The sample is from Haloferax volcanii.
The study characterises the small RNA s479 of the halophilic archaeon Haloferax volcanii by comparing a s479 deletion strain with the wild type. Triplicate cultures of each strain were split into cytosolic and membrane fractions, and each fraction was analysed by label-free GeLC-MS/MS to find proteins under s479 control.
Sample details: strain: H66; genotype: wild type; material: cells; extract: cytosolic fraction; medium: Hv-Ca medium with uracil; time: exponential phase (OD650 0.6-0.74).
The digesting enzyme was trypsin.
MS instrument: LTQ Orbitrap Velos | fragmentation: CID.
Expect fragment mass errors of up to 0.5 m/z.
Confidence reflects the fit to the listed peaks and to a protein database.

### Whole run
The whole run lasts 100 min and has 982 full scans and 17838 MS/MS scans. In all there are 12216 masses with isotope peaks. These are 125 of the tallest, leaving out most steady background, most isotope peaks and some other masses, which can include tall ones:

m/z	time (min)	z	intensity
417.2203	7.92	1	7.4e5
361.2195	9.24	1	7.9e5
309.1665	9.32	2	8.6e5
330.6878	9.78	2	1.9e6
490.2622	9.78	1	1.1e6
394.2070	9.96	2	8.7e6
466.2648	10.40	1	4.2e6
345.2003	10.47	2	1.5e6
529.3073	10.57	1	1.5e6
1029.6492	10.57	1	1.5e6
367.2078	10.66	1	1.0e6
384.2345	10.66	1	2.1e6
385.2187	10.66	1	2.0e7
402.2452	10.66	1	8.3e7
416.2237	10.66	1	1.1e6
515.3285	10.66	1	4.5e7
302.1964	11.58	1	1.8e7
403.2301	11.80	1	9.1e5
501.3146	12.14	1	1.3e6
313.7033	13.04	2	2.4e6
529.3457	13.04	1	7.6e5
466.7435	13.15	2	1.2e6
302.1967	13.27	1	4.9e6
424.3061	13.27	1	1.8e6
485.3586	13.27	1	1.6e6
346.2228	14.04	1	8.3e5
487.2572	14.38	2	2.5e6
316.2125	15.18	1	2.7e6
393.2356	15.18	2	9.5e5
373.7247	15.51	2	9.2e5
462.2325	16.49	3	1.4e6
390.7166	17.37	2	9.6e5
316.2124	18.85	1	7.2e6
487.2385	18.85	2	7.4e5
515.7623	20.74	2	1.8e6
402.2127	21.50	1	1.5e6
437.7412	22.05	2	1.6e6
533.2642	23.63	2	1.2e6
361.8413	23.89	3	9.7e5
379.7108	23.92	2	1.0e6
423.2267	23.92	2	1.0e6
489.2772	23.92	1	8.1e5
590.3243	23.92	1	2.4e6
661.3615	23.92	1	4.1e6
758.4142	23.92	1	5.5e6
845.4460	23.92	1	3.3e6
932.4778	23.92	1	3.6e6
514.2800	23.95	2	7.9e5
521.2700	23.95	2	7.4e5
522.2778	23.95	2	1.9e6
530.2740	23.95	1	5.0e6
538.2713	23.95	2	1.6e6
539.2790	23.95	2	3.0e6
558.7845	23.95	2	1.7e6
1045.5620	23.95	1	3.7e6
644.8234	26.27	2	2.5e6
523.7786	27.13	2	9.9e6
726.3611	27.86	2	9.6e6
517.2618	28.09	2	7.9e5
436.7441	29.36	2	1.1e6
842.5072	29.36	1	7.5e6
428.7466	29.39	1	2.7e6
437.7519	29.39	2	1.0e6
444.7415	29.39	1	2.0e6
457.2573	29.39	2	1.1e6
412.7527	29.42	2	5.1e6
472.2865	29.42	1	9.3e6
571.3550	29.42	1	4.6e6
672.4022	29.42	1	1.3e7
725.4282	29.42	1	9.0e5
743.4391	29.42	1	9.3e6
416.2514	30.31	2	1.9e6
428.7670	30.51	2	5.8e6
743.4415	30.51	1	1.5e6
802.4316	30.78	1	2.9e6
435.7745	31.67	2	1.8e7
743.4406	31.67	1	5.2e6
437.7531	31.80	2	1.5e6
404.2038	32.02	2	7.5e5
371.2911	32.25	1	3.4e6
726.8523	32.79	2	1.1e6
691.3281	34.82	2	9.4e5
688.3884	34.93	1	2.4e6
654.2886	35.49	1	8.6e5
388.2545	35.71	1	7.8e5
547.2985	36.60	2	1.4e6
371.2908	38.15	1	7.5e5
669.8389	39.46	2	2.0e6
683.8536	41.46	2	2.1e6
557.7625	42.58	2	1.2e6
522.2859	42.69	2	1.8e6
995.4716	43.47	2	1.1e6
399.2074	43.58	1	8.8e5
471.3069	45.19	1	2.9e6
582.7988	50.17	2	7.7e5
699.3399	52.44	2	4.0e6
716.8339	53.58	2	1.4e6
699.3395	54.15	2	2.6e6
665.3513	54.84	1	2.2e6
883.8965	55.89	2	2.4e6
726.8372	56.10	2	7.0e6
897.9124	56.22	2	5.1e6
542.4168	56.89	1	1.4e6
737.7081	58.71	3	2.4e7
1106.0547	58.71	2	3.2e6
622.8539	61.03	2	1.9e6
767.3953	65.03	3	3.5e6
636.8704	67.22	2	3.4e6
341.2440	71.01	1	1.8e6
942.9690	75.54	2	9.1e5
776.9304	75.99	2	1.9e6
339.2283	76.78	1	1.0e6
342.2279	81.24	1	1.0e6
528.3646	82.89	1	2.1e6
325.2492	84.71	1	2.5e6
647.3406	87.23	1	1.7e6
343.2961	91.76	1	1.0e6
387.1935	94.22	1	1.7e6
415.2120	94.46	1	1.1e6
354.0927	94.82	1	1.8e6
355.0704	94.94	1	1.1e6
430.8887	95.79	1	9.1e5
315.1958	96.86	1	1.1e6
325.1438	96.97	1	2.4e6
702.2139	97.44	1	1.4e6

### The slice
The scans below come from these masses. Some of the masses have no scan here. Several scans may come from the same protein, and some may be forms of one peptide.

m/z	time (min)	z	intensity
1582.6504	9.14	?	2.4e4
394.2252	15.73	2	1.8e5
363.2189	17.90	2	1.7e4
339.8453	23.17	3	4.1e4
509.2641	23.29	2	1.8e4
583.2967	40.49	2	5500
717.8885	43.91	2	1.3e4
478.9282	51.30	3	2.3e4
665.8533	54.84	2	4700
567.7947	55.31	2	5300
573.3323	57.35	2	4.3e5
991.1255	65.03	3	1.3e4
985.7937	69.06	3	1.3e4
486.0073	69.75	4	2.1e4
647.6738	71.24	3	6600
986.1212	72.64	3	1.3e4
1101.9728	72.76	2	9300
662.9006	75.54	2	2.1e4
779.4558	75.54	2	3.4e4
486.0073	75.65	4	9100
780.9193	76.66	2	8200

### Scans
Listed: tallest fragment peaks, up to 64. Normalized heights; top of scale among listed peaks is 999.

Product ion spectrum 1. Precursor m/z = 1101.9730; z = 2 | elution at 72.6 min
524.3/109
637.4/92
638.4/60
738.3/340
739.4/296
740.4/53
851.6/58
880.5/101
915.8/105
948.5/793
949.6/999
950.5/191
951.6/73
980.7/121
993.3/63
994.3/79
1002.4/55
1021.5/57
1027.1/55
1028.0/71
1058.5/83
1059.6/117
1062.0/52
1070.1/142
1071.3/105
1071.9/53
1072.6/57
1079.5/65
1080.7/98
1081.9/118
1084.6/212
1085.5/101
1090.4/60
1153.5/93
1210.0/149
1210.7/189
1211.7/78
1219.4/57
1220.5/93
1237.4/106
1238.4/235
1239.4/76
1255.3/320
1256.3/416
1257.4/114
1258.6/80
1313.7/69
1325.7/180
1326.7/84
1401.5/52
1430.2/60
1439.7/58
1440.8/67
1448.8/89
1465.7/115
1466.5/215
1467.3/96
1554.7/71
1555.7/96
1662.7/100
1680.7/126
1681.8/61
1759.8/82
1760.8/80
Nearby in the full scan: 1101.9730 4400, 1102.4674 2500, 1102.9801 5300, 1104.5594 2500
Fragment ions:
- 524.3: y4
- 637.4: y5
- 738.3: y6
- 948.5: y8
- 1439.7: y13
- 1554.7: y14
- 915.8: y17^2+
- 994.3: b9
- 1255.3: b12
- 1465.7: b14
- 1090.4: b11-H2O
- 1237.4: b12-H2O
Call: DEEAGM[Oxidation]DDDGGFPITIDYVK (90%)

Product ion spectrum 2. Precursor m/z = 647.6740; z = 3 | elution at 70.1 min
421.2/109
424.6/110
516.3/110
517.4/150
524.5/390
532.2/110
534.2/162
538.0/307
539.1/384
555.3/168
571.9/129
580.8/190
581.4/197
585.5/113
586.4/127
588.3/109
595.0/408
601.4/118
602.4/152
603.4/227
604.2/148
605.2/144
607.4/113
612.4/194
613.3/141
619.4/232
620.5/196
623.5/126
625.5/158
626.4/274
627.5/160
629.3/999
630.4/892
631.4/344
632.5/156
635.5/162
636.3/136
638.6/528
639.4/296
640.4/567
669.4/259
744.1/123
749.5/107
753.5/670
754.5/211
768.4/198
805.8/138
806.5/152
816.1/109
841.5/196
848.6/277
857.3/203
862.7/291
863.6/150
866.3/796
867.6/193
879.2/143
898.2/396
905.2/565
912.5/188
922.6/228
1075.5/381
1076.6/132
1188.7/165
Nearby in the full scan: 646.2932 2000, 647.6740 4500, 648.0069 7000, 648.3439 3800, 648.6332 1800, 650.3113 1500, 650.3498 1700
Fragment ions:
- 640.4: y6
- 753.5: y7
- 744.1: y13^2+
- 866.3: y15^2+
- 922.6: y16^2+
- 421.2: b7^2+
- 912.5: b8
- 1075.5: b9
- 1188.7: b10
- 595.0: b10^2+
- 862.7: b15^2+
- 898.2: b16^2+
- 538.0: b9^2+ or b14^3+
- 754.5: y7 isotope
- 1076.6: b9 isotope
Call: PIEDRDDAYLITHALAK (99%)

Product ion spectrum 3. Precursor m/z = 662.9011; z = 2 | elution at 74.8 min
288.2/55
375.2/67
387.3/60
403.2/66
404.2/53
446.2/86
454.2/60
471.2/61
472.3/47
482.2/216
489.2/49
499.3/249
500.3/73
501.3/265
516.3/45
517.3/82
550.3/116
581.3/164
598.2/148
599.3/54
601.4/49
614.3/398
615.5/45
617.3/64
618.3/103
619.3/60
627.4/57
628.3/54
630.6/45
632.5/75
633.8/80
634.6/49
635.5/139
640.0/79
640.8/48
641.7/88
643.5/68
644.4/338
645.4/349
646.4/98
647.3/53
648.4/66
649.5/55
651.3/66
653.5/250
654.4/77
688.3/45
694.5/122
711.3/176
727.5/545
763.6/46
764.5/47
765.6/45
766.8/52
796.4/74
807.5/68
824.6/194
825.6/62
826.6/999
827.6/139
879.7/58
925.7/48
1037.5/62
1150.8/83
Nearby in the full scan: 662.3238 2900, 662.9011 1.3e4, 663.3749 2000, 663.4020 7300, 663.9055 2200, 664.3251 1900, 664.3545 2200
Fragment ions:
- 288.2: y2
- 387.3: y3
- 501.3: y4
- 614.3: y5
- 727.5: y6
- 826.6: y7
- 925.7: y8
- 499.3: b5
- 598.2: b6
- 711.3: b7
- 824.6: b8
- 1037.5: b10
- 1150.8: b11
- 482.2: b5-NH3
- 581.3: b6-NH3
- 694.5: b7-NH3
- 807.5: b8-NH3
- 471.2: a5
- 500.3: b5 isotope
- 599.3: b6 isotope
- 825.6: b8 isotope
- 827.6: y7 isotope
Call: GLDNVVIINVLR (99%)

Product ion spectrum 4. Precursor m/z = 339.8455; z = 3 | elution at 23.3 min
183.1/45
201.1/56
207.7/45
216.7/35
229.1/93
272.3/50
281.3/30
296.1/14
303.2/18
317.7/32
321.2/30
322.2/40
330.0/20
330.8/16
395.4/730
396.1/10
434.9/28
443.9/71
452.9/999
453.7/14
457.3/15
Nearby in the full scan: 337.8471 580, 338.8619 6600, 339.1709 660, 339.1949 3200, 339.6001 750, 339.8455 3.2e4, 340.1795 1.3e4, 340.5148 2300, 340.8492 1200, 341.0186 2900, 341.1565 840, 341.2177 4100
Fragment ions:
- 281.3: y4^2+
- 395.4: y6^2+
- 452.9: y7^2+
- 201.1: a2
- 229.1: b2 or b4^2+
Call: LDLDEEKR (99%)

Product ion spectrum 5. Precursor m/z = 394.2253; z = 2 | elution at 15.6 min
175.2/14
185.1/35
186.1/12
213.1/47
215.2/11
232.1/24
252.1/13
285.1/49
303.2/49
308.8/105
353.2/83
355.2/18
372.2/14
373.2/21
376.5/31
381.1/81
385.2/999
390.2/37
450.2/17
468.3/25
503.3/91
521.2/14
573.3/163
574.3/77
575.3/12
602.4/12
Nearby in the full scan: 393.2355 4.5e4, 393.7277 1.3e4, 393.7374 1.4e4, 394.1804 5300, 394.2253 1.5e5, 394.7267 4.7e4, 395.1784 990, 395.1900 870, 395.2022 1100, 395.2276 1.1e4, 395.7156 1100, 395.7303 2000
Fragment ions:
- 175.2: y1
- 232.1: y2
- 303.2: y3
- 390.2: y4
- 503.3: y5
- 285.1: b3
- 373.2: y4-NH3
- 381.1: b4-NH3
- 468.3: b5-NH3
- 385.2: prec-H2O^2+
Call: QGVISAGR (99%)

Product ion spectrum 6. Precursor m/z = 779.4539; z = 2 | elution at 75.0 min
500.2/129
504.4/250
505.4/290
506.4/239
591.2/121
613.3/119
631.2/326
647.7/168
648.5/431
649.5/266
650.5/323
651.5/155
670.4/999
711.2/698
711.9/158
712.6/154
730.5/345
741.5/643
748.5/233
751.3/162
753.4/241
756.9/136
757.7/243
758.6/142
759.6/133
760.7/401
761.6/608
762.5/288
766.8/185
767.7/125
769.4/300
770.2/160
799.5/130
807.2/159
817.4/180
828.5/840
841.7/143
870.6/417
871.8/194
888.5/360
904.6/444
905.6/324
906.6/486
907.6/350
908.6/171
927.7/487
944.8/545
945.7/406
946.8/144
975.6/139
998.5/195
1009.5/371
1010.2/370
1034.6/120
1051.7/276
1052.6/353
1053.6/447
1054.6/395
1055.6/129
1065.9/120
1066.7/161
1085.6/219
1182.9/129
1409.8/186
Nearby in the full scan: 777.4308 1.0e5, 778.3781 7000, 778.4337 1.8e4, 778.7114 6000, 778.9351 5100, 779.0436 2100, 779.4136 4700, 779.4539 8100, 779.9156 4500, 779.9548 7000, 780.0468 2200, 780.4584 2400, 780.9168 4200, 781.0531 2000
Fragment ions:
- 670.4: y6
- 741.5: y7
- 828.5: y8
- 927.7: y9
- 998.5: y10
- 1085.6: y11
- 730.5: b7
- 817.4: b8
- 888.5: b9
- 613.3: b6-H2O
- 799.5: b8-H2O
- 870.6: b9-H2O
- 871.8: b9-H2O isotope
Call: LFVLSAVSAPDGLLR (99%)

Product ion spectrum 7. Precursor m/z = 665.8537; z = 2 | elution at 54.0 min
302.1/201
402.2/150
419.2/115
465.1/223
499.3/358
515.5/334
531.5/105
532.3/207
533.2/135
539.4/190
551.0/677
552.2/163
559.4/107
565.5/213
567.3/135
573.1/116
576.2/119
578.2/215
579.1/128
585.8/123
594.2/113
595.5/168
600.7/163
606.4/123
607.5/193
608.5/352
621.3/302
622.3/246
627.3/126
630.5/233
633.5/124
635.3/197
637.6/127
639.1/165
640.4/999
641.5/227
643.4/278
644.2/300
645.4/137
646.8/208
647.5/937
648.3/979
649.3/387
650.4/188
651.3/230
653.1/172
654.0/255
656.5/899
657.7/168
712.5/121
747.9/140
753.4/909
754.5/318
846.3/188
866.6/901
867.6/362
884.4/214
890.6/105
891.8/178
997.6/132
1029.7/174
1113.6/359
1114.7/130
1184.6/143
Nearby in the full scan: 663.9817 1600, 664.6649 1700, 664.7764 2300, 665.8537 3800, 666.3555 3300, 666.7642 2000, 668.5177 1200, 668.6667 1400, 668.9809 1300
Against scan 2, this peptide measures about 610.31 Da lighter. The peaks in common include scan 2's y6 and y7. Moved by the same mass: scan 2's b8 to 302.1 (b3 here), b9 to 465.1 (b4 here), b10 to 578.2 (b5 here).
Fragment ions:
- 402.2: y4
- 539.4: y5
- 640.4: y6
- 753.4: y7
- 866.6: y8
- 1029.7: y9
- 515.5: y9^2+
- 551.0: y10^2+
- 608.5: y11^2+
- 302.1: b3
- 465.1: b4
- 578.2: b5
- 1113.6: b10
- 1184.6: b11
- 656.5: prec-H2O^2+
- 641.5: y6 isotope
- 754.5: y7 isotope
- 867.6: y8 isotope
- 1114.7: b10 isotope
Call: DDAYLITHALAK (99%)

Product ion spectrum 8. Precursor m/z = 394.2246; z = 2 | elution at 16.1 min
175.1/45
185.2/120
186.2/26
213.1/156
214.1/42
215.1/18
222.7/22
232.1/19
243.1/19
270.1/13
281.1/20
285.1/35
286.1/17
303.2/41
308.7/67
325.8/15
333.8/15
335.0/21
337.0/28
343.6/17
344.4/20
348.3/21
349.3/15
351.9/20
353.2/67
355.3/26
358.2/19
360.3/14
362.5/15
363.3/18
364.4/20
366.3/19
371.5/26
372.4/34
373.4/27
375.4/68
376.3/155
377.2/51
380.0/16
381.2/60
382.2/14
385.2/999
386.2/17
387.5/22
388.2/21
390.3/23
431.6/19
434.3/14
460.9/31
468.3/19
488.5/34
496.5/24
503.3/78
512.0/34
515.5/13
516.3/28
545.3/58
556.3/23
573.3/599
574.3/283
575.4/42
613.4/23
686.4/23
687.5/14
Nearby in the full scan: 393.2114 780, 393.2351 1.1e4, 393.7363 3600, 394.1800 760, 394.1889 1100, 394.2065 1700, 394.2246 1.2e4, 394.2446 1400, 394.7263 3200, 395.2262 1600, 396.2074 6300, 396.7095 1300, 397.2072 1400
The same precursor as scan 5 and at about the same time. Recurring here: scan 5's y1, y3, y4 and y5.
Fragment ions:
- 175.1: y1
- 303.2: y3
- 390.3: y4
- 503.3: y5
- 556.3: b6
- 613.4: b7
- 381.2: b4-NH3
- 385.2: prec-H2O^2+
- 382.2: b4-NH3 isotope
Call: QGVISAGR (99%)

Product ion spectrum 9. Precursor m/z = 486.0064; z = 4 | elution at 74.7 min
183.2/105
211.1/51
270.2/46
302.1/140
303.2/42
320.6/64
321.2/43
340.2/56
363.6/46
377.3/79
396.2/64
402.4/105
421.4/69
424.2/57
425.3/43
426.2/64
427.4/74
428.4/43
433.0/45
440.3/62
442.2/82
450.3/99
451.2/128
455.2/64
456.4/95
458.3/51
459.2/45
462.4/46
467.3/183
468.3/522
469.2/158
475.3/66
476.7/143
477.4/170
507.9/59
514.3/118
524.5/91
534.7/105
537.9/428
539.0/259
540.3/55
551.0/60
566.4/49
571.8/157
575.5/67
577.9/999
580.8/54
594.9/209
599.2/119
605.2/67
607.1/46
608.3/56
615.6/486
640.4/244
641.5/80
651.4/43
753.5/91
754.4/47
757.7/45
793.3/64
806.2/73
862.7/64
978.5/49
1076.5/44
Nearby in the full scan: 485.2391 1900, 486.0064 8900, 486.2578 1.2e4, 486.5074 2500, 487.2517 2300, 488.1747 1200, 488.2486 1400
Same neutral mass as scan 2, in a different charge state, but 5 min later. The peaks in common include that scan's b10^2+, b15^2+, y6 and y7.
Fragment ions:
- 402.4: y4
- 640.4: y6
- 753.5: y7
- 551.0: y10^2+
- 608.3: y11^2+
- 534.7: y14^3+
- 577.9: y15^3+
- 615.6: y16^3+
- 211.1: b2
- 340.2: b3
- 455.2: b4
- 594.9: b10^2+
- 651.4: b11^2+
- 514.3: b13^3+
- 537.9: b14^3+
- 862.7: b15^2+
- 183.2: a2
- 599.2: b16^3+ or y11-H2O^2+
- 641.5: y6 isotope
- 754.4: y7 isotope
Call: PIEDRDDAYLITHALAK (99%)

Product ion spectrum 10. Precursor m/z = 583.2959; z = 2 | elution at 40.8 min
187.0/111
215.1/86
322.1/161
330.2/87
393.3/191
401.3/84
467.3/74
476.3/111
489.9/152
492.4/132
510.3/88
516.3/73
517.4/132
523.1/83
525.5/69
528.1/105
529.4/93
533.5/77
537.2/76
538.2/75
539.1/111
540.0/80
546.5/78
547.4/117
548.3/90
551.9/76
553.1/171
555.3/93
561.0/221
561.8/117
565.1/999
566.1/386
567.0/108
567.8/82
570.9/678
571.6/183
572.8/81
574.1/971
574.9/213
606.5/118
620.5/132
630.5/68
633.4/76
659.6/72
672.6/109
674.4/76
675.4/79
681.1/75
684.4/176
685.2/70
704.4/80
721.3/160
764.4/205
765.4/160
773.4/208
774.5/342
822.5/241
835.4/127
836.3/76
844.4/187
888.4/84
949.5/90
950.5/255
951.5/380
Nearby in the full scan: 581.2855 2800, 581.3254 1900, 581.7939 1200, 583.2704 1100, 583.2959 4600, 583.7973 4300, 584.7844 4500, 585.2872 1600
Fragment ions:
- 322.1: y2
- 393.3: y3
- 492.4: y4
- 620.5: y5
- 721.3: y6
- 822.5: y7
- 951.5: y8
- 476.3: y8^2+
- 215.1: b2
- 546.5: b5
- 674.4: b6
- 773.4: b7
- 844.4: b8
- 704.4: y6-NH3
- 467.3: y8-H2O^2+
- 574.1: prec-H2O^2+
Call: DVETTQVAFR (99%)

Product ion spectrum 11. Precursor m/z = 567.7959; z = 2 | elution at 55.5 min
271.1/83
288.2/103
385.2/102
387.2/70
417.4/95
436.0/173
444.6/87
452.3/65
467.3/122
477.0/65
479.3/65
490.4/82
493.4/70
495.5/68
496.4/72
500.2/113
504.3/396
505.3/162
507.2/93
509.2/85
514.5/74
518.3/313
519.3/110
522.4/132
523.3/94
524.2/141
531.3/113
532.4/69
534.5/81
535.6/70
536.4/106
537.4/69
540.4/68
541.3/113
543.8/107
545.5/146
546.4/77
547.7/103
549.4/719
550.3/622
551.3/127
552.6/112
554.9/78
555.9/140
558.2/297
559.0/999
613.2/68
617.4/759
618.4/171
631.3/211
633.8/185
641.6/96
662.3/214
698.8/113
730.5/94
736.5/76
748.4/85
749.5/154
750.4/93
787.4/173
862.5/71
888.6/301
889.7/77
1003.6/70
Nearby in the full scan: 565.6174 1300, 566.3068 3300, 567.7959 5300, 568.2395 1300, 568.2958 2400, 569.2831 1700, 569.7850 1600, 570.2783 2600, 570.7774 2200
Fragment ions:
- 288.2: y2
- 417.4: y3
- 504.3: y4
- 617.4: y5
- 730.5: y6
- 787.4: y7
- 888.6: y8
- 1003.6: y9
- 518.3: b5
- 631.3: b6
- 493.4: y9-H2O^2+
- 387.2: b4-H2O
- 500.2: b5-H2O
- 613.2: b6-H2O
- 559.0: prec-H2O^2+
- 505.3: y4 isotope
- 519.3: b5 isotope
- 618.4: y5 isotope
- 889.7: y8 isotope
Call: MDTGILSEIR (99%)

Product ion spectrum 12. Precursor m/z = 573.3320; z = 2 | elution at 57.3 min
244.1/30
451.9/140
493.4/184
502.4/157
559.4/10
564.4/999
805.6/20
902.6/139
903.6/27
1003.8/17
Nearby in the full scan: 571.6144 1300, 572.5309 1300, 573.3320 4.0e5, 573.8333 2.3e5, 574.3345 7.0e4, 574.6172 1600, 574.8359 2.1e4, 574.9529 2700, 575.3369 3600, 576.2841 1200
Fragment ions:
- 805.6: y7
- 902.6: y8
- 451.9: y8^2+
- 502.4: y9^2+
- 244.1: b3
- 493.4: y9-H2O^2+
- 564.4: prec-H2O^2+
- 903.6: y8 isotope
Call: AATPFVEGLLK (90%)

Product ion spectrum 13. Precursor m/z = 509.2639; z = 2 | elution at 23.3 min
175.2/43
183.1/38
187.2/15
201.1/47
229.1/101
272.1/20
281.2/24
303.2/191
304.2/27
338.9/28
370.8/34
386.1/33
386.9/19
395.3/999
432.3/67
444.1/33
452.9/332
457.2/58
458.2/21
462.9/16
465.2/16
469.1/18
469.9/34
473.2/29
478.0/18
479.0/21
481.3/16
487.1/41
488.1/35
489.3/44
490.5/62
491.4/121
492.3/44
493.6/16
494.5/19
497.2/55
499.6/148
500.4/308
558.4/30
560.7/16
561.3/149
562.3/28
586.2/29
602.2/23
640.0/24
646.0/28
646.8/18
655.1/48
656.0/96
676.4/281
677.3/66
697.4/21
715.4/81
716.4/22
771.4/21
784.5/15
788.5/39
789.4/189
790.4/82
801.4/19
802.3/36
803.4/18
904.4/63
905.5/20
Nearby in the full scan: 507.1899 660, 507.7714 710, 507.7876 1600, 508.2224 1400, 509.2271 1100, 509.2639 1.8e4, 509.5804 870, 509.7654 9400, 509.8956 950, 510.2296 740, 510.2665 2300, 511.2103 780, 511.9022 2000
The same neutral mass as scan 4, in a different charge state and at about the same time. Recurring here: scan 4's y4^2+, y6^2+ and y7^2+.
Fragment ions:
- 175.2: y1
- 303.2: y2
- 432.3: y3
- 561.3: y4
- 281.2: y4^2+
- 676.4: y5
- 789.4: y6
- 395.3: y6^2+
- 904.4: y7
- 452.9: y7^2+
- 229.1: b2
- 457.2: b4
- 586.2: b5
- 715.4: b6
- 771.4: y6-H2O
- 697.4: b6-H2O
- 201.1: a2
- 500.4: prec-H2O^2+
- 458.2: b4 isotope
- 562.3: y4 isotope
- 677.3: y5 isotope
- 716.4: b6 isotope
- 790.4: y6 isotope
- 905.5: y7 isotope
Call: LDLDEEKR (99%)

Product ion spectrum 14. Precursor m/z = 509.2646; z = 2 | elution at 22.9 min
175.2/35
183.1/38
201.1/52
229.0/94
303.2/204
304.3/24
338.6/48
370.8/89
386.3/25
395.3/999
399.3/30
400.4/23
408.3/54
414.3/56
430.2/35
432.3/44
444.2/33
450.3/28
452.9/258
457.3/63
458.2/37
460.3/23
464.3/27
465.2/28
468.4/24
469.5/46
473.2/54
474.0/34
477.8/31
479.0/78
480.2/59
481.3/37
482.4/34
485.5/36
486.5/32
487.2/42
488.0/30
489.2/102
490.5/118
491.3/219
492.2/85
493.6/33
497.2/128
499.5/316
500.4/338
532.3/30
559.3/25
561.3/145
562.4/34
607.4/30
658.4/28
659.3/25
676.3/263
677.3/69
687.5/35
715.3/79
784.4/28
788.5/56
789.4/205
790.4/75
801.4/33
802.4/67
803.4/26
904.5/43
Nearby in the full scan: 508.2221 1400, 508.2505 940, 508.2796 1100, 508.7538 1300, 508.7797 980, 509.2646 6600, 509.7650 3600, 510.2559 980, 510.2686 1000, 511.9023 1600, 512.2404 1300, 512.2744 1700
The same precursor as scan 13 and at about the same time. Recurring here: that scan's y2, y3, y4, y5, y6, y6^2+, y7 and y7^2+.
Fragment ions:
- 175.2: y1
- 303.2: y2
- 432.3: y3
- 561.3: y4
- 676.3: y5
- 789.4: y6
- 395.3: y6^2+
- 904.5: y7
- 452.9: y7^2+
- 229.0: b2
- 457.3: b4
- 715.3: b6
- 414.3: y3-H2O
- 658.4: y5-H2O
- 201.1: a2
- 500.4: prec-H2O^2+
- 562.4: y4 isotope
- 677.3: y5 isotope
- 790.4: y6 isotope
Call: LDLDEEKR (99%)

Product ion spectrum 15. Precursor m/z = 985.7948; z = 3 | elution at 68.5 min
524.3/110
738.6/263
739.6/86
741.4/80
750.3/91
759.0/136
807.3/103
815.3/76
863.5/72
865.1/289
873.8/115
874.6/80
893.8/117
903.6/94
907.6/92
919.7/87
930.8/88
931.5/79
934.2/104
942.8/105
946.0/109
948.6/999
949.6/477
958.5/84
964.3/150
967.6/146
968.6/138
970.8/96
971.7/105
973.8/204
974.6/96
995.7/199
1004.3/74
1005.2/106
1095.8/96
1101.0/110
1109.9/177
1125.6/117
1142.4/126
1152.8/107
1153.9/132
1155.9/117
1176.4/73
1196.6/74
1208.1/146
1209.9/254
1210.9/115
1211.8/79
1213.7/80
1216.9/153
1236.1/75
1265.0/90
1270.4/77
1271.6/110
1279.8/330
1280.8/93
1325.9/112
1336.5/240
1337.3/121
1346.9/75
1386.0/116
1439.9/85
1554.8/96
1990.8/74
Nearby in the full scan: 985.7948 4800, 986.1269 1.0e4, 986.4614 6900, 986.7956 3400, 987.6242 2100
Compared with scan 1, the neutral mass is about 752.43 Da heavier. Shared peaks include scan 1's y4, y6, y8, y13 and y14.
Fragment ions:
- 524.3: y4
- 738.6: y6
- 948.6: y8
- 1095.8: y9
- 1152.8: y10
- 1209.9: y11
- 1439.9: y13
- 1554.8: y14
- 907.6: y17^2+
- 1236.1: y23^2+
- 1279.8: y24^2+
- 1336.5: y25^2+
- 1386.0: y26^2+
- 1213.7: b12
- 759.0: b15^2+
- 873.8: b17^2+
- 1004.3: b20^2+
- 1109.9: b22^2+
- 1216.9: b24^2+
- 1125.6: b11-NH3
- 1196.6: b12-NH3
- 865.1: b17-H2O^2+
- 1990.8: b20-NH3
- 1346.9: b26-H2O^2+
- 741.4: a8
- 995.7: b10-H2O or b20-H2O^2+
- 739.6: y6 isotope
- 949.6: y8 isotope
- 1210.9: y11 isotope
Call: QGVISAGRDEEAGMDDDGGFPITIDYVK (99%)

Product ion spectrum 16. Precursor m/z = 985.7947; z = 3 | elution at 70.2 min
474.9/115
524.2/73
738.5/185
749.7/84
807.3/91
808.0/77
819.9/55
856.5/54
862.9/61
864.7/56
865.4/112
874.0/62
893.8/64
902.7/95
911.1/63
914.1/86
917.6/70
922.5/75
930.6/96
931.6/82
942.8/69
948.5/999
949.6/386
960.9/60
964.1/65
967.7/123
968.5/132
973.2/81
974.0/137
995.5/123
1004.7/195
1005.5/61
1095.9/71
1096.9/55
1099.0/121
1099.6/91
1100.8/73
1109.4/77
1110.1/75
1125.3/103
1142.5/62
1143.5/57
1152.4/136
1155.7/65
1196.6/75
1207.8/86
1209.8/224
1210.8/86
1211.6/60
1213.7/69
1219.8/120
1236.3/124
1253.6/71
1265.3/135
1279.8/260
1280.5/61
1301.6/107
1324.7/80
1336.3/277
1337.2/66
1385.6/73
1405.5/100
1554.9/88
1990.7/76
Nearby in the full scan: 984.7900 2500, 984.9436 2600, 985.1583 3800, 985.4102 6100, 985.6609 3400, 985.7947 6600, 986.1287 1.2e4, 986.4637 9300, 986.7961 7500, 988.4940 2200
The same precursor as scan 15, but 2 min later. The peaks in common include scan 15's y9, y10, y11, y14, y23^2+, y24^2+, y25^2+ and y26^2+.
Fragment ions:
- 524.2: y4
- 738.5: y6
- 948.5: y8
- 474.9: y8^2+
- 1095.9: y9
- 1152.4: y10
- 1209.8: y11
- 1324.7: y12
- 1554.9: y14
- 1236.3: y23^2+
- 1279.8: y24^2+
- 1336.3: y25^2+
- 1385.6: y26^2+
- 1142.5: b11
- 1213.7: b12
- 874.0: b17^2+
- 902.7: b18^2+
- 1004.7: b20^2+
- 1109.4: b22^2+
- 930.6: y8-H2O
- 862.9: y16-H2O^2+
- 1196.6: b12-NH3
- 1253.6: b13-NH3
- 749.7: b15-H2O^2+
- 807.3: b16-H2O^2+
- 1207.8: b24-H2O^2+
- 1265.3: b25-H2O^2+
- 856.5: a9
- 995.5: b10-H2O or b20-H2O^2+
- 1405.5: b27^2+ or y27-H2O^2+
- 949.6: y8 isotope
- 1096.9: y9 isotope
- 1210.8: y11 isotope
Call: QGVISAGRDEEAGMDDDGGFPITIDYVK (99%)

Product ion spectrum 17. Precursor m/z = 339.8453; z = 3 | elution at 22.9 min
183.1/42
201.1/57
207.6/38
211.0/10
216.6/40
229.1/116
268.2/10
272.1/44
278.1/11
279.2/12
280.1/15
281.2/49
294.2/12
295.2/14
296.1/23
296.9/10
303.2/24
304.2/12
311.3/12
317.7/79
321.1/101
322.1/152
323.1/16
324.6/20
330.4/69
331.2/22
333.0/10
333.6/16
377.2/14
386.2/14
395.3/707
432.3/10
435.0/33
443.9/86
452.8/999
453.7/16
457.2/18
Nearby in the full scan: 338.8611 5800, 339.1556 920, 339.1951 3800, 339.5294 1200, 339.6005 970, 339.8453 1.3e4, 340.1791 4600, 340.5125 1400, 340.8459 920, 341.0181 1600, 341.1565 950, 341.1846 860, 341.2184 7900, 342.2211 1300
Same neutral mass as scan 14, in a different charge state and at about the same time. Shared peaks include scan 14's y2, y6^2+ and y7^2+.
Fragment ions:
- 303.2: y2
- 216.6: y3^2+
- 281.2: y4^2+
- 395.3: y6^2+
- 452.8: y7^2+
- 443.9: y7-H2O^2+
- 201.1: a2
- 229.1: b2 or b4^2+
Call: LDLDEEKR (99%)

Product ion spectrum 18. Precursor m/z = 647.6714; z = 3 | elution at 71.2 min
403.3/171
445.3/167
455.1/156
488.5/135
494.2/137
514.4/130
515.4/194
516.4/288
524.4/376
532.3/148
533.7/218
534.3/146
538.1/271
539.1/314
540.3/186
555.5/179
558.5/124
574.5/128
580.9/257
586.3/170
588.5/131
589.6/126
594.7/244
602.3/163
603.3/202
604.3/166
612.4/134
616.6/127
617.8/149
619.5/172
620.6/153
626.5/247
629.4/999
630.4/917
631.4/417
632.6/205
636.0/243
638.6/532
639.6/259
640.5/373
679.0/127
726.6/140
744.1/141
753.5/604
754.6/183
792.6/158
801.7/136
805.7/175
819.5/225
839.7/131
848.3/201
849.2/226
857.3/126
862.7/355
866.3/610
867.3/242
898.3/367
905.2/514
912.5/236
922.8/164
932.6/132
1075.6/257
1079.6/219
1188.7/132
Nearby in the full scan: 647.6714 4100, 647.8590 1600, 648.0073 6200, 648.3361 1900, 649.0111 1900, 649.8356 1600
The same neutral mass as scan 9, in a different charge state, but 3 min earlier. Recurring here: scan 9's b4, b10^2+, b15^2+, y6 and y7.
Fragment ions:
- 539.1: y5
- 640.5: y6
- 753.5: y7
- 515.4: y9^2+
- 744.1: y13^2+
- 801.7: y14^2+
- 866.3: y15^2+
- 922.8: y16^2+
- 455.1: b4
- 912.5: b8
- 1075.6: b9
- 1188.7: b10
- 594.7: b10^2+
- 862.7: b15^2+
- 898.3: b16^2+
- 754.6: y7 isotope
Call: PIEDRDDAYLITHALAK (99%)

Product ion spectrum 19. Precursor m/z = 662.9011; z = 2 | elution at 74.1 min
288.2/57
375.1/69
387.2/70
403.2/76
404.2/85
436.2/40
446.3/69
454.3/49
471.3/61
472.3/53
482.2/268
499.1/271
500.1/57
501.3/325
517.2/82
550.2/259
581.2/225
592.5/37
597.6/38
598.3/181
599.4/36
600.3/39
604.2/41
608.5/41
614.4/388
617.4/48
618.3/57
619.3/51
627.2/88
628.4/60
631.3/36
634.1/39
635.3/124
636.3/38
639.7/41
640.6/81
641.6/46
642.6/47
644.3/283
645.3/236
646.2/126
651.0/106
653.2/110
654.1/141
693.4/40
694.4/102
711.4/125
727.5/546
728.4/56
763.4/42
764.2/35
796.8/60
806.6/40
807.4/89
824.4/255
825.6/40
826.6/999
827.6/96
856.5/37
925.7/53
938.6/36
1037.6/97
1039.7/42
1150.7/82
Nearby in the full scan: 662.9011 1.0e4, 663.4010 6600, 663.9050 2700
The same precursor as scan 3. Recurring here: scan 3's b11, y2, y3, y4, y5, y6, y7 and y8.
Fragment ions:
- 288.2: y2
- 387.2: y3
- 501.3: y4
- 614.4: y5
- 727.5: y6
- 826.6: y7
- 925.7: y8
- 1039.7: y9
- 499.1: b5
- 598.3: b6
- 711.4: b7
- 824.4: b8
- 938.6: b9
- 1037.6: b10
- 1150.7: b11
- 482.2: b5-NH3
- 581.2: b6-NH3
- 693.4: b7-H2O
- 694.4: b7-NH3
- 807.4: b8-NH3
- 471.3: a5
- 654.1: prec-H2O^2+
- 500.1: b5 isotope
- 599.4: b6 isotope
- 728.4: y6 isotope
- 825.6: b8 isotope
- 827.6: y7 isotope
Call: GLDNVVIINVLR (99%)

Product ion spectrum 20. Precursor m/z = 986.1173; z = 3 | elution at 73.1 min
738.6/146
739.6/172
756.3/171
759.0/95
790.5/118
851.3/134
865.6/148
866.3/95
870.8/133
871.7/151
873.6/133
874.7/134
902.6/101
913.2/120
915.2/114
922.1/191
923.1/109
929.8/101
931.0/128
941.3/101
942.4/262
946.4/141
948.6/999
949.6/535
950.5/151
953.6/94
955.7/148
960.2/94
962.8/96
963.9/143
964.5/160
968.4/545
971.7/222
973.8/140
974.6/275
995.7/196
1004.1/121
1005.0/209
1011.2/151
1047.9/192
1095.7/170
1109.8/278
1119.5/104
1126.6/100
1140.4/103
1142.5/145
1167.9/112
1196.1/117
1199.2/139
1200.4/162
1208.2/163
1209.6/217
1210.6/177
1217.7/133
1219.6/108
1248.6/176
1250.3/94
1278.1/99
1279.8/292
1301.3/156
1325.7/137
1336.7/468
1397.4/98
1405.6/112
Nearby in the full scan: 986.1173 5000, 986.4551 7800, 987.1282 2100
Fragment ions: no ion series assigned
Call: no peptide assigned

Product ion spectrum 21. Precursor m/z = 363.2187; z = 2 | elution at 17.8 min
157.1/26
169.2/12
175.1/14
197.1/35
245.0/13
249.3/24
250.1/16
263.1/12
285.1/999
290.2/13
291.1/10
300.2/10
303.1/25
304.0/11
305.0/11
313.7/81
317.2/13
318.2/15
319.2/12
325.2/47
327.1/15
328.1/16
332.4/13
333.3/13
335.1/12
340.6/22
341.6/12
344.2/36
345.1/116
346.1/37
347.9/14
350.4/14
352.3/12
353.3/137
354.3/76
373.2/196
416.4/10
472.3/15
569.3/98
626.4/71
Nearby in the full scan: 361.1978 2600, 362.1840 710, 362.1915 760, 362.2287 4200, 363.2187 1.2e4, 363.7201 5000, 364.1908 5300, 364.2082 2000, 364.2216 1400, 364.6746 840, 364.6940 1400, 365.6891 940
Fragment ions:
- 373.2: y3
- 569.3: y5
- 285.1: y5^2+
- 626.4: y6
- 313.7: y6^2+
- 157.1: b2
- 353.3: b4
- 325.2: a4
Call: VGPVPTR (99%)

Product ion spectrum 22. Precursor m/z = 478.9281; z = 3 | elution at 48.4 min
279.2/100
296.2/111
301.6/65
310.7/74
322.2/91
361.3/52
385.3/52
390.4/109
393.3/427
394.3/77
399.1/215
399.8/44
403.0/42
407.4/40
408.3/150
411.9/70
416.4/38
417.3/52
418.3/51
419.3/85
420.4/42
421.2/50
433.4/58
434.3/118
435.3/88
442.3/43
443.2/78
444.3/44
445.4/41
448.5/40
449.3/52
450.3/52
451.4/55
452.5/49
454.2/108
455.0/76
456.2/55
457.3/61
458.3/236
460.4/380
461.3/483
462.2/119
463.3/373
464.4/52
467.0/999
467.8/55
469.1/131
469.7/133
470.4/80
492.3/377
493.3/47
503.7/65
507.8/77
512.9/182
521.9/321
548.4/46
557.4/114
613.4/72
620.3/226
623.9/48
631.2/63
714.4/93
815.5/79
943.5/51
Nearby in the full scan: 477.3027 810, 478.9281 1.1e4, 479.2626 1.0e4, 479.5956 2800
Relative to scan 10, this peptide measures about 269.19 Da heavier. Shared peaks include scan 10's y2, y3, y4 and y5. Moved by the same mass: that scan's b5 to 815.5 (b7 here), b6 to 943.5 (b8 here).
Fragment ions:
- 322.2: y2
- 393.3: y3
- 492.3: y4
- 620.3: y5
- 310.7: y5^2+
- 361.3: y6^2+
- 411.9: y7^2+
- 385.3: b3
- 613.4: b5
- 714.4: b6
- 815.5: b7
- 408.3: b7^2+
- 943.5: b8
- 521.9: b9^2+
- 557.4: b10^2+
- 463.3: b8-H2O^2+
- 512.9: b9-H2O^2+
- 394.3: y3 isotope
- 493.3: y4 isotope
Call: LRDVETTQVAFR (99%)

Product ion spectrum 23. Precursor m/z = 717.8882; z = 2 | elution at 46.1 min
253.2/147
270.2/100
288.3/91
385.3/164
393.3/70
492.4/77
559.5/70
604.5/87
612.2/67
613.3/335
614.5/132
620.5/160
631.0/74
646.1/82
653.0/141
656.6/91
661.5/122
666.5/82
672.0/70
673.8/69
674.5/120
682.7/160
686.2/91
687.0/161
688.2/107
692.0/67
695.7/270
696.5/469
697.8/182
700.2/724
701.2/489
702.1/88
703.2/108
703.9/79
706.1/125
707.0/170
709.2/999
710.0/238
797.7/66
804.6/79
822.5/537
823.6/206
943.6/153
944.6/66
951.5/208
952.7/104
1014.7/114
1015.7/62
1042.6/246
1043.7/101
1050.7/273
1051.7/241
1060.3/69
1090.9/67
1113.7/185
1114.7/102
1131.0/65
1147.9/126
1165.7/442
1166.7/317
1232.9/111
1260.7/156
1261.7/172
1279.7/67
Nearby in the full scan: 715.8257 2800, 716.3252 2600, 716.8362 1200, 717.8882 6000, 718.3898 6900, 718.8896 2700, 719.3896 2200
The same neutral mass as scan 22, at another charge, but 2 min earlier. Shared peaks include scan 22's b3, b5, b8, y3, y4 and y5.
Fragment ions:
- 393.3: y3
- 492.4: y4
- 620.5: y5
- 822.5: y7
- 951.5: y8
- 1050.7: y9
- 1165.7: y10
- 661.5: y11^2+
- 270.2: b2
- 385.3: b3
- 613.3: b5
- 943.6: b8
- 1042.6: b9
- 1113.7: b10
- 1260.7: b11
- 631.0: b11^2+
- 804.6: y7-H2O
- 253.2: b2-NH3
- 696.5: b6-H2O
- 1014.7: a9
- 709.2: prec-H2O^2+
- 614.5: b5 isotope
- 823.6: y7 isotope
- 944.6: b8 isotope
- 952.7: y8 isotope
- 1043.7: b9 isotope
- 1114.7: b10 isotope
- 1166.7: y10 isotope
Call: LRDVETTQVAFR (99%)

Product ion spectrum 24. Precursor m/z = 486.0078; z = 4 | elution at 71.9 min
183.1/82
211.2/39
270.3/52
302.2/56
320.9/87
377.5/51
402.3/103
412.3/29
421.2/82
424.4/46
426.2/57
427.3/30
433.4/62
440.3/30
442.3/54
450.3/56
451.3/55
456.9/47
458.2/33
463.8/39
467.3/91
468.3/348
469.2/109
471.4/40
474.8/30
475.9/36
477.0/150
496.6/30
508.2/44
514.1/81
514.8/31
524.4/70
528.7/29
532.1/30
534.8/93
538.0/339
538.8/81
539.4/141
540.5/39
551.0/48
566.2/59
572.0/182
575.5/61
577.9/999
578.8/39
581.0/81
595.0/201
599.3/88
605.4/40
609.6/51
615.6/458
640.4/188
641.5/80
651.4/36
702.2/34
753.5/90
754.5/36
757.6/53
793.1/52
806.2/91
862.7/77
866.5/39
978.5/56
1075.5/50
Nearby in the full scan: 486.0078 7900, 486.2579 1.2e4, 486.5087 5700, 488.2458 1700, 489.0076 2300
Same neutral mass as scan 2, in a different charge state, but 2 min later. Shared peaks include scan 2's b7^2+, b9, b10^2+, b15^2+, y6 and y7.
Fragment ions:
- 402.3: y4
- 539.4: y5
- 640.4: y6
- 320.9: y6^2+
- 753.5: y7
- 866.5: y8
- 551.0: y10^2+
- 534.8: y14^3+
- 577.9: y15^3+
- 615.6: y16^3+
- 211.2: b2
- 421.2: b7^2+
- 456.9: b8^2+
- 1075.5: b9
- 595.0: b10^2+
- 651.4: b11^2+
- 514.1: b13^3+
- 806.2: b14^2+
- 862.7: b15^2+
- 183.1: a2
- 538.0: b14^3+ or b9^2+
- 599.3: b16^3+ or y11-H2O^2+
- 540.5: y5 isotope
- 641.5: y6 isotope
- 754.5: y7 isotope
Call: PIEDRDDAYLITHALAK (99%)

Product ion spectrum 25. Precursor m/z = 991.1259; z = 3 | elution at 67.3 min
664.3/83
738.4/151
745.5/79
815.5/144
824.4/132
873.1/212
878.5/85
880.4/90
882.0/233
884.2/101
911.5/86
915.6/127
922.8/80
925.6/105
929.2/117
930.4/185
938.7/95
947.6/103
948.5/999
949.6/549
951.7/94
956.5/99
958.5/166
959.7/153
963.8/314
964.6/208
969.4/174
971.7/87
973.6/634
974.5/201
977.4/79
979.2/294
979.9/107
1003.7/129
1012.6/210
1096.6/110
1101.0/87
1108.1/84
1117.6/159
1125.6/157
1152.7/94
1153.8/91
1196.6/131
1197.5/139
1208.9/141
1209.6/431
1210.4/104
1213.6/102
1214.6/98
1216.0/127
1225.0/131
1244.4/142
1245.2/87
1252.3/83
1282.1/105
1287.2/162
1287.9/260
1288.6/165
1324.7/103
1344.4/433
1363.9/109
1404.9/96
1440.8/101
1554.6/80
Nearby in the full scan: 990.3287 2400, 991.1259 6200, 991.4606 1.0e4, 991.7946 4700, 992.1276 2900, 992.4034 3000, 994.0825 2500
Relative to scan 15, the neutral mass is about 15.99 Da heavier. The peaks in common include scan 15's b12, y6, y8, y10, y11 and y14. Shifted by that mass, divided by the ion's charge: that scan's b17^2+ to 882.0, b20^2+ to 1012.6, b22^2+ to 1117.6, y17^2+ to 915.6, y23^2+ to 1244.4.
Fragment ions:
- 738.4: y6
- 948.5: y8
- 1152.7: y10
- 1209.6: y11
- 1324.7: y12
- 1554.6: y14
- 915.6: y17^2+
- 979.9: y18^2+
- 1244.4: y23^2+
- 1287.9: y24^2+
- 1344.4: y25^2+
- 1213.6: b12
- 824.4: b16^2+
- 882.0: b17^2+
- 938.7: b19^2+
- 1012.6: b20^2+
- 1117.6: b22^2+
- 1282.1: b25^2+
- 1363.9: b26^2+
- 1125.6: b11-NH3
- 1196.6: b12-NH3
- 815.5: b16-H2O^2+
- 949.6: y8 isotope
- 1210.4: y11 isotope
- 1214.6: b12 isotope
Call: QGVISAGRDEEAGM[Oxidation]DDDGGFPITIDYVK (99%)

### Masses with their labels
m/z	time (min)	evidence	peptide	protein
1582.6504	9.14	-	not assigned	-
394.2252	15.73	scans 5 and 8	QGVISAGR	upp
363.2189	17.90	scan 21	VGPVPTR	YidE/YbjL duplication domain-containing protein (A0A558G4W7)
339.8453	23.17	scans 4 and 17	LDLDEEKR	YidE/YbjL duplication domain-containing protein (A0A558G4W7)
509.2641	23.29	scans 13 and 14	LDLDEEKR	YidE/YbjL duplication domain-containing protein (A0A558G4W7)
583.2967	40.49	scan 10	DVETTQVAFR	upp
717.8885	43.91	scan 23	LRDVETTQVAFR	upp
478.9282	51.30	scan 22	LRDVETTQVAFR	upp
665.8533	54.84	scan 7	DDAYLITHALAK	upp
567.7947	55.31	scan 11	MDTGILSEIR	YidE/YbjL duplication domain-containing protein (A0A558G4W7)
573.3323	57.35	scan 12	AATPFVEGLLK	upp
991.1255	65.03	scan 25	QGVISAGRDEEAGM[Oxidation]DDDGGFPITIDYVK	upp
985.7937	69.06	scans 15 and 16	QGVISAGRDEEAGMDDDGGFPITIDYVK	upp
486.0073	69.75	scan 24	PIEDRDDAYLITHALAK	upp
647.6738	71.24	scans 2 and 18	PIEDRDDAYLITHALAK	upp
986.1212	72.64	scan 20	not assigned	-
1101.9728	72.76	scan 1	DEEAGM[Oxidation]DDDGGFPITIDYVK	upp
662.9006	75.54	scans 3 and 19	GLDNVVIINVLR	upp
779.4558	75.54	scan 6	LFVLSAVSAPDGLLR	upp
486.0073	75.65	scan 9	PIEDRDDAYLITHALAK	upp
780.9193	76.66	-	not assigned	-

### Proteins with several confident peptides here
- Scans 1, 2, 3, 5, 6, 7, 8, 9, 10, 12, 15, 16, 18, 19, 22, 23, 24 and 25: 10 peptides of Uracil phosphoribosyltransferase (upp, A0A558GEF9). These scans cover residues 2-18, 24-35, 75-97, 104-131 and 172-186 of its 226 residues.
- Scans 4, 11, 13, 14, 17 and 21: 3 peptides of YidE/YbjL duplication domain-containing protein (FQA18_16880, A0A558G4W7). These scans cover residues 177-184 and 256-272 of its 388 residues.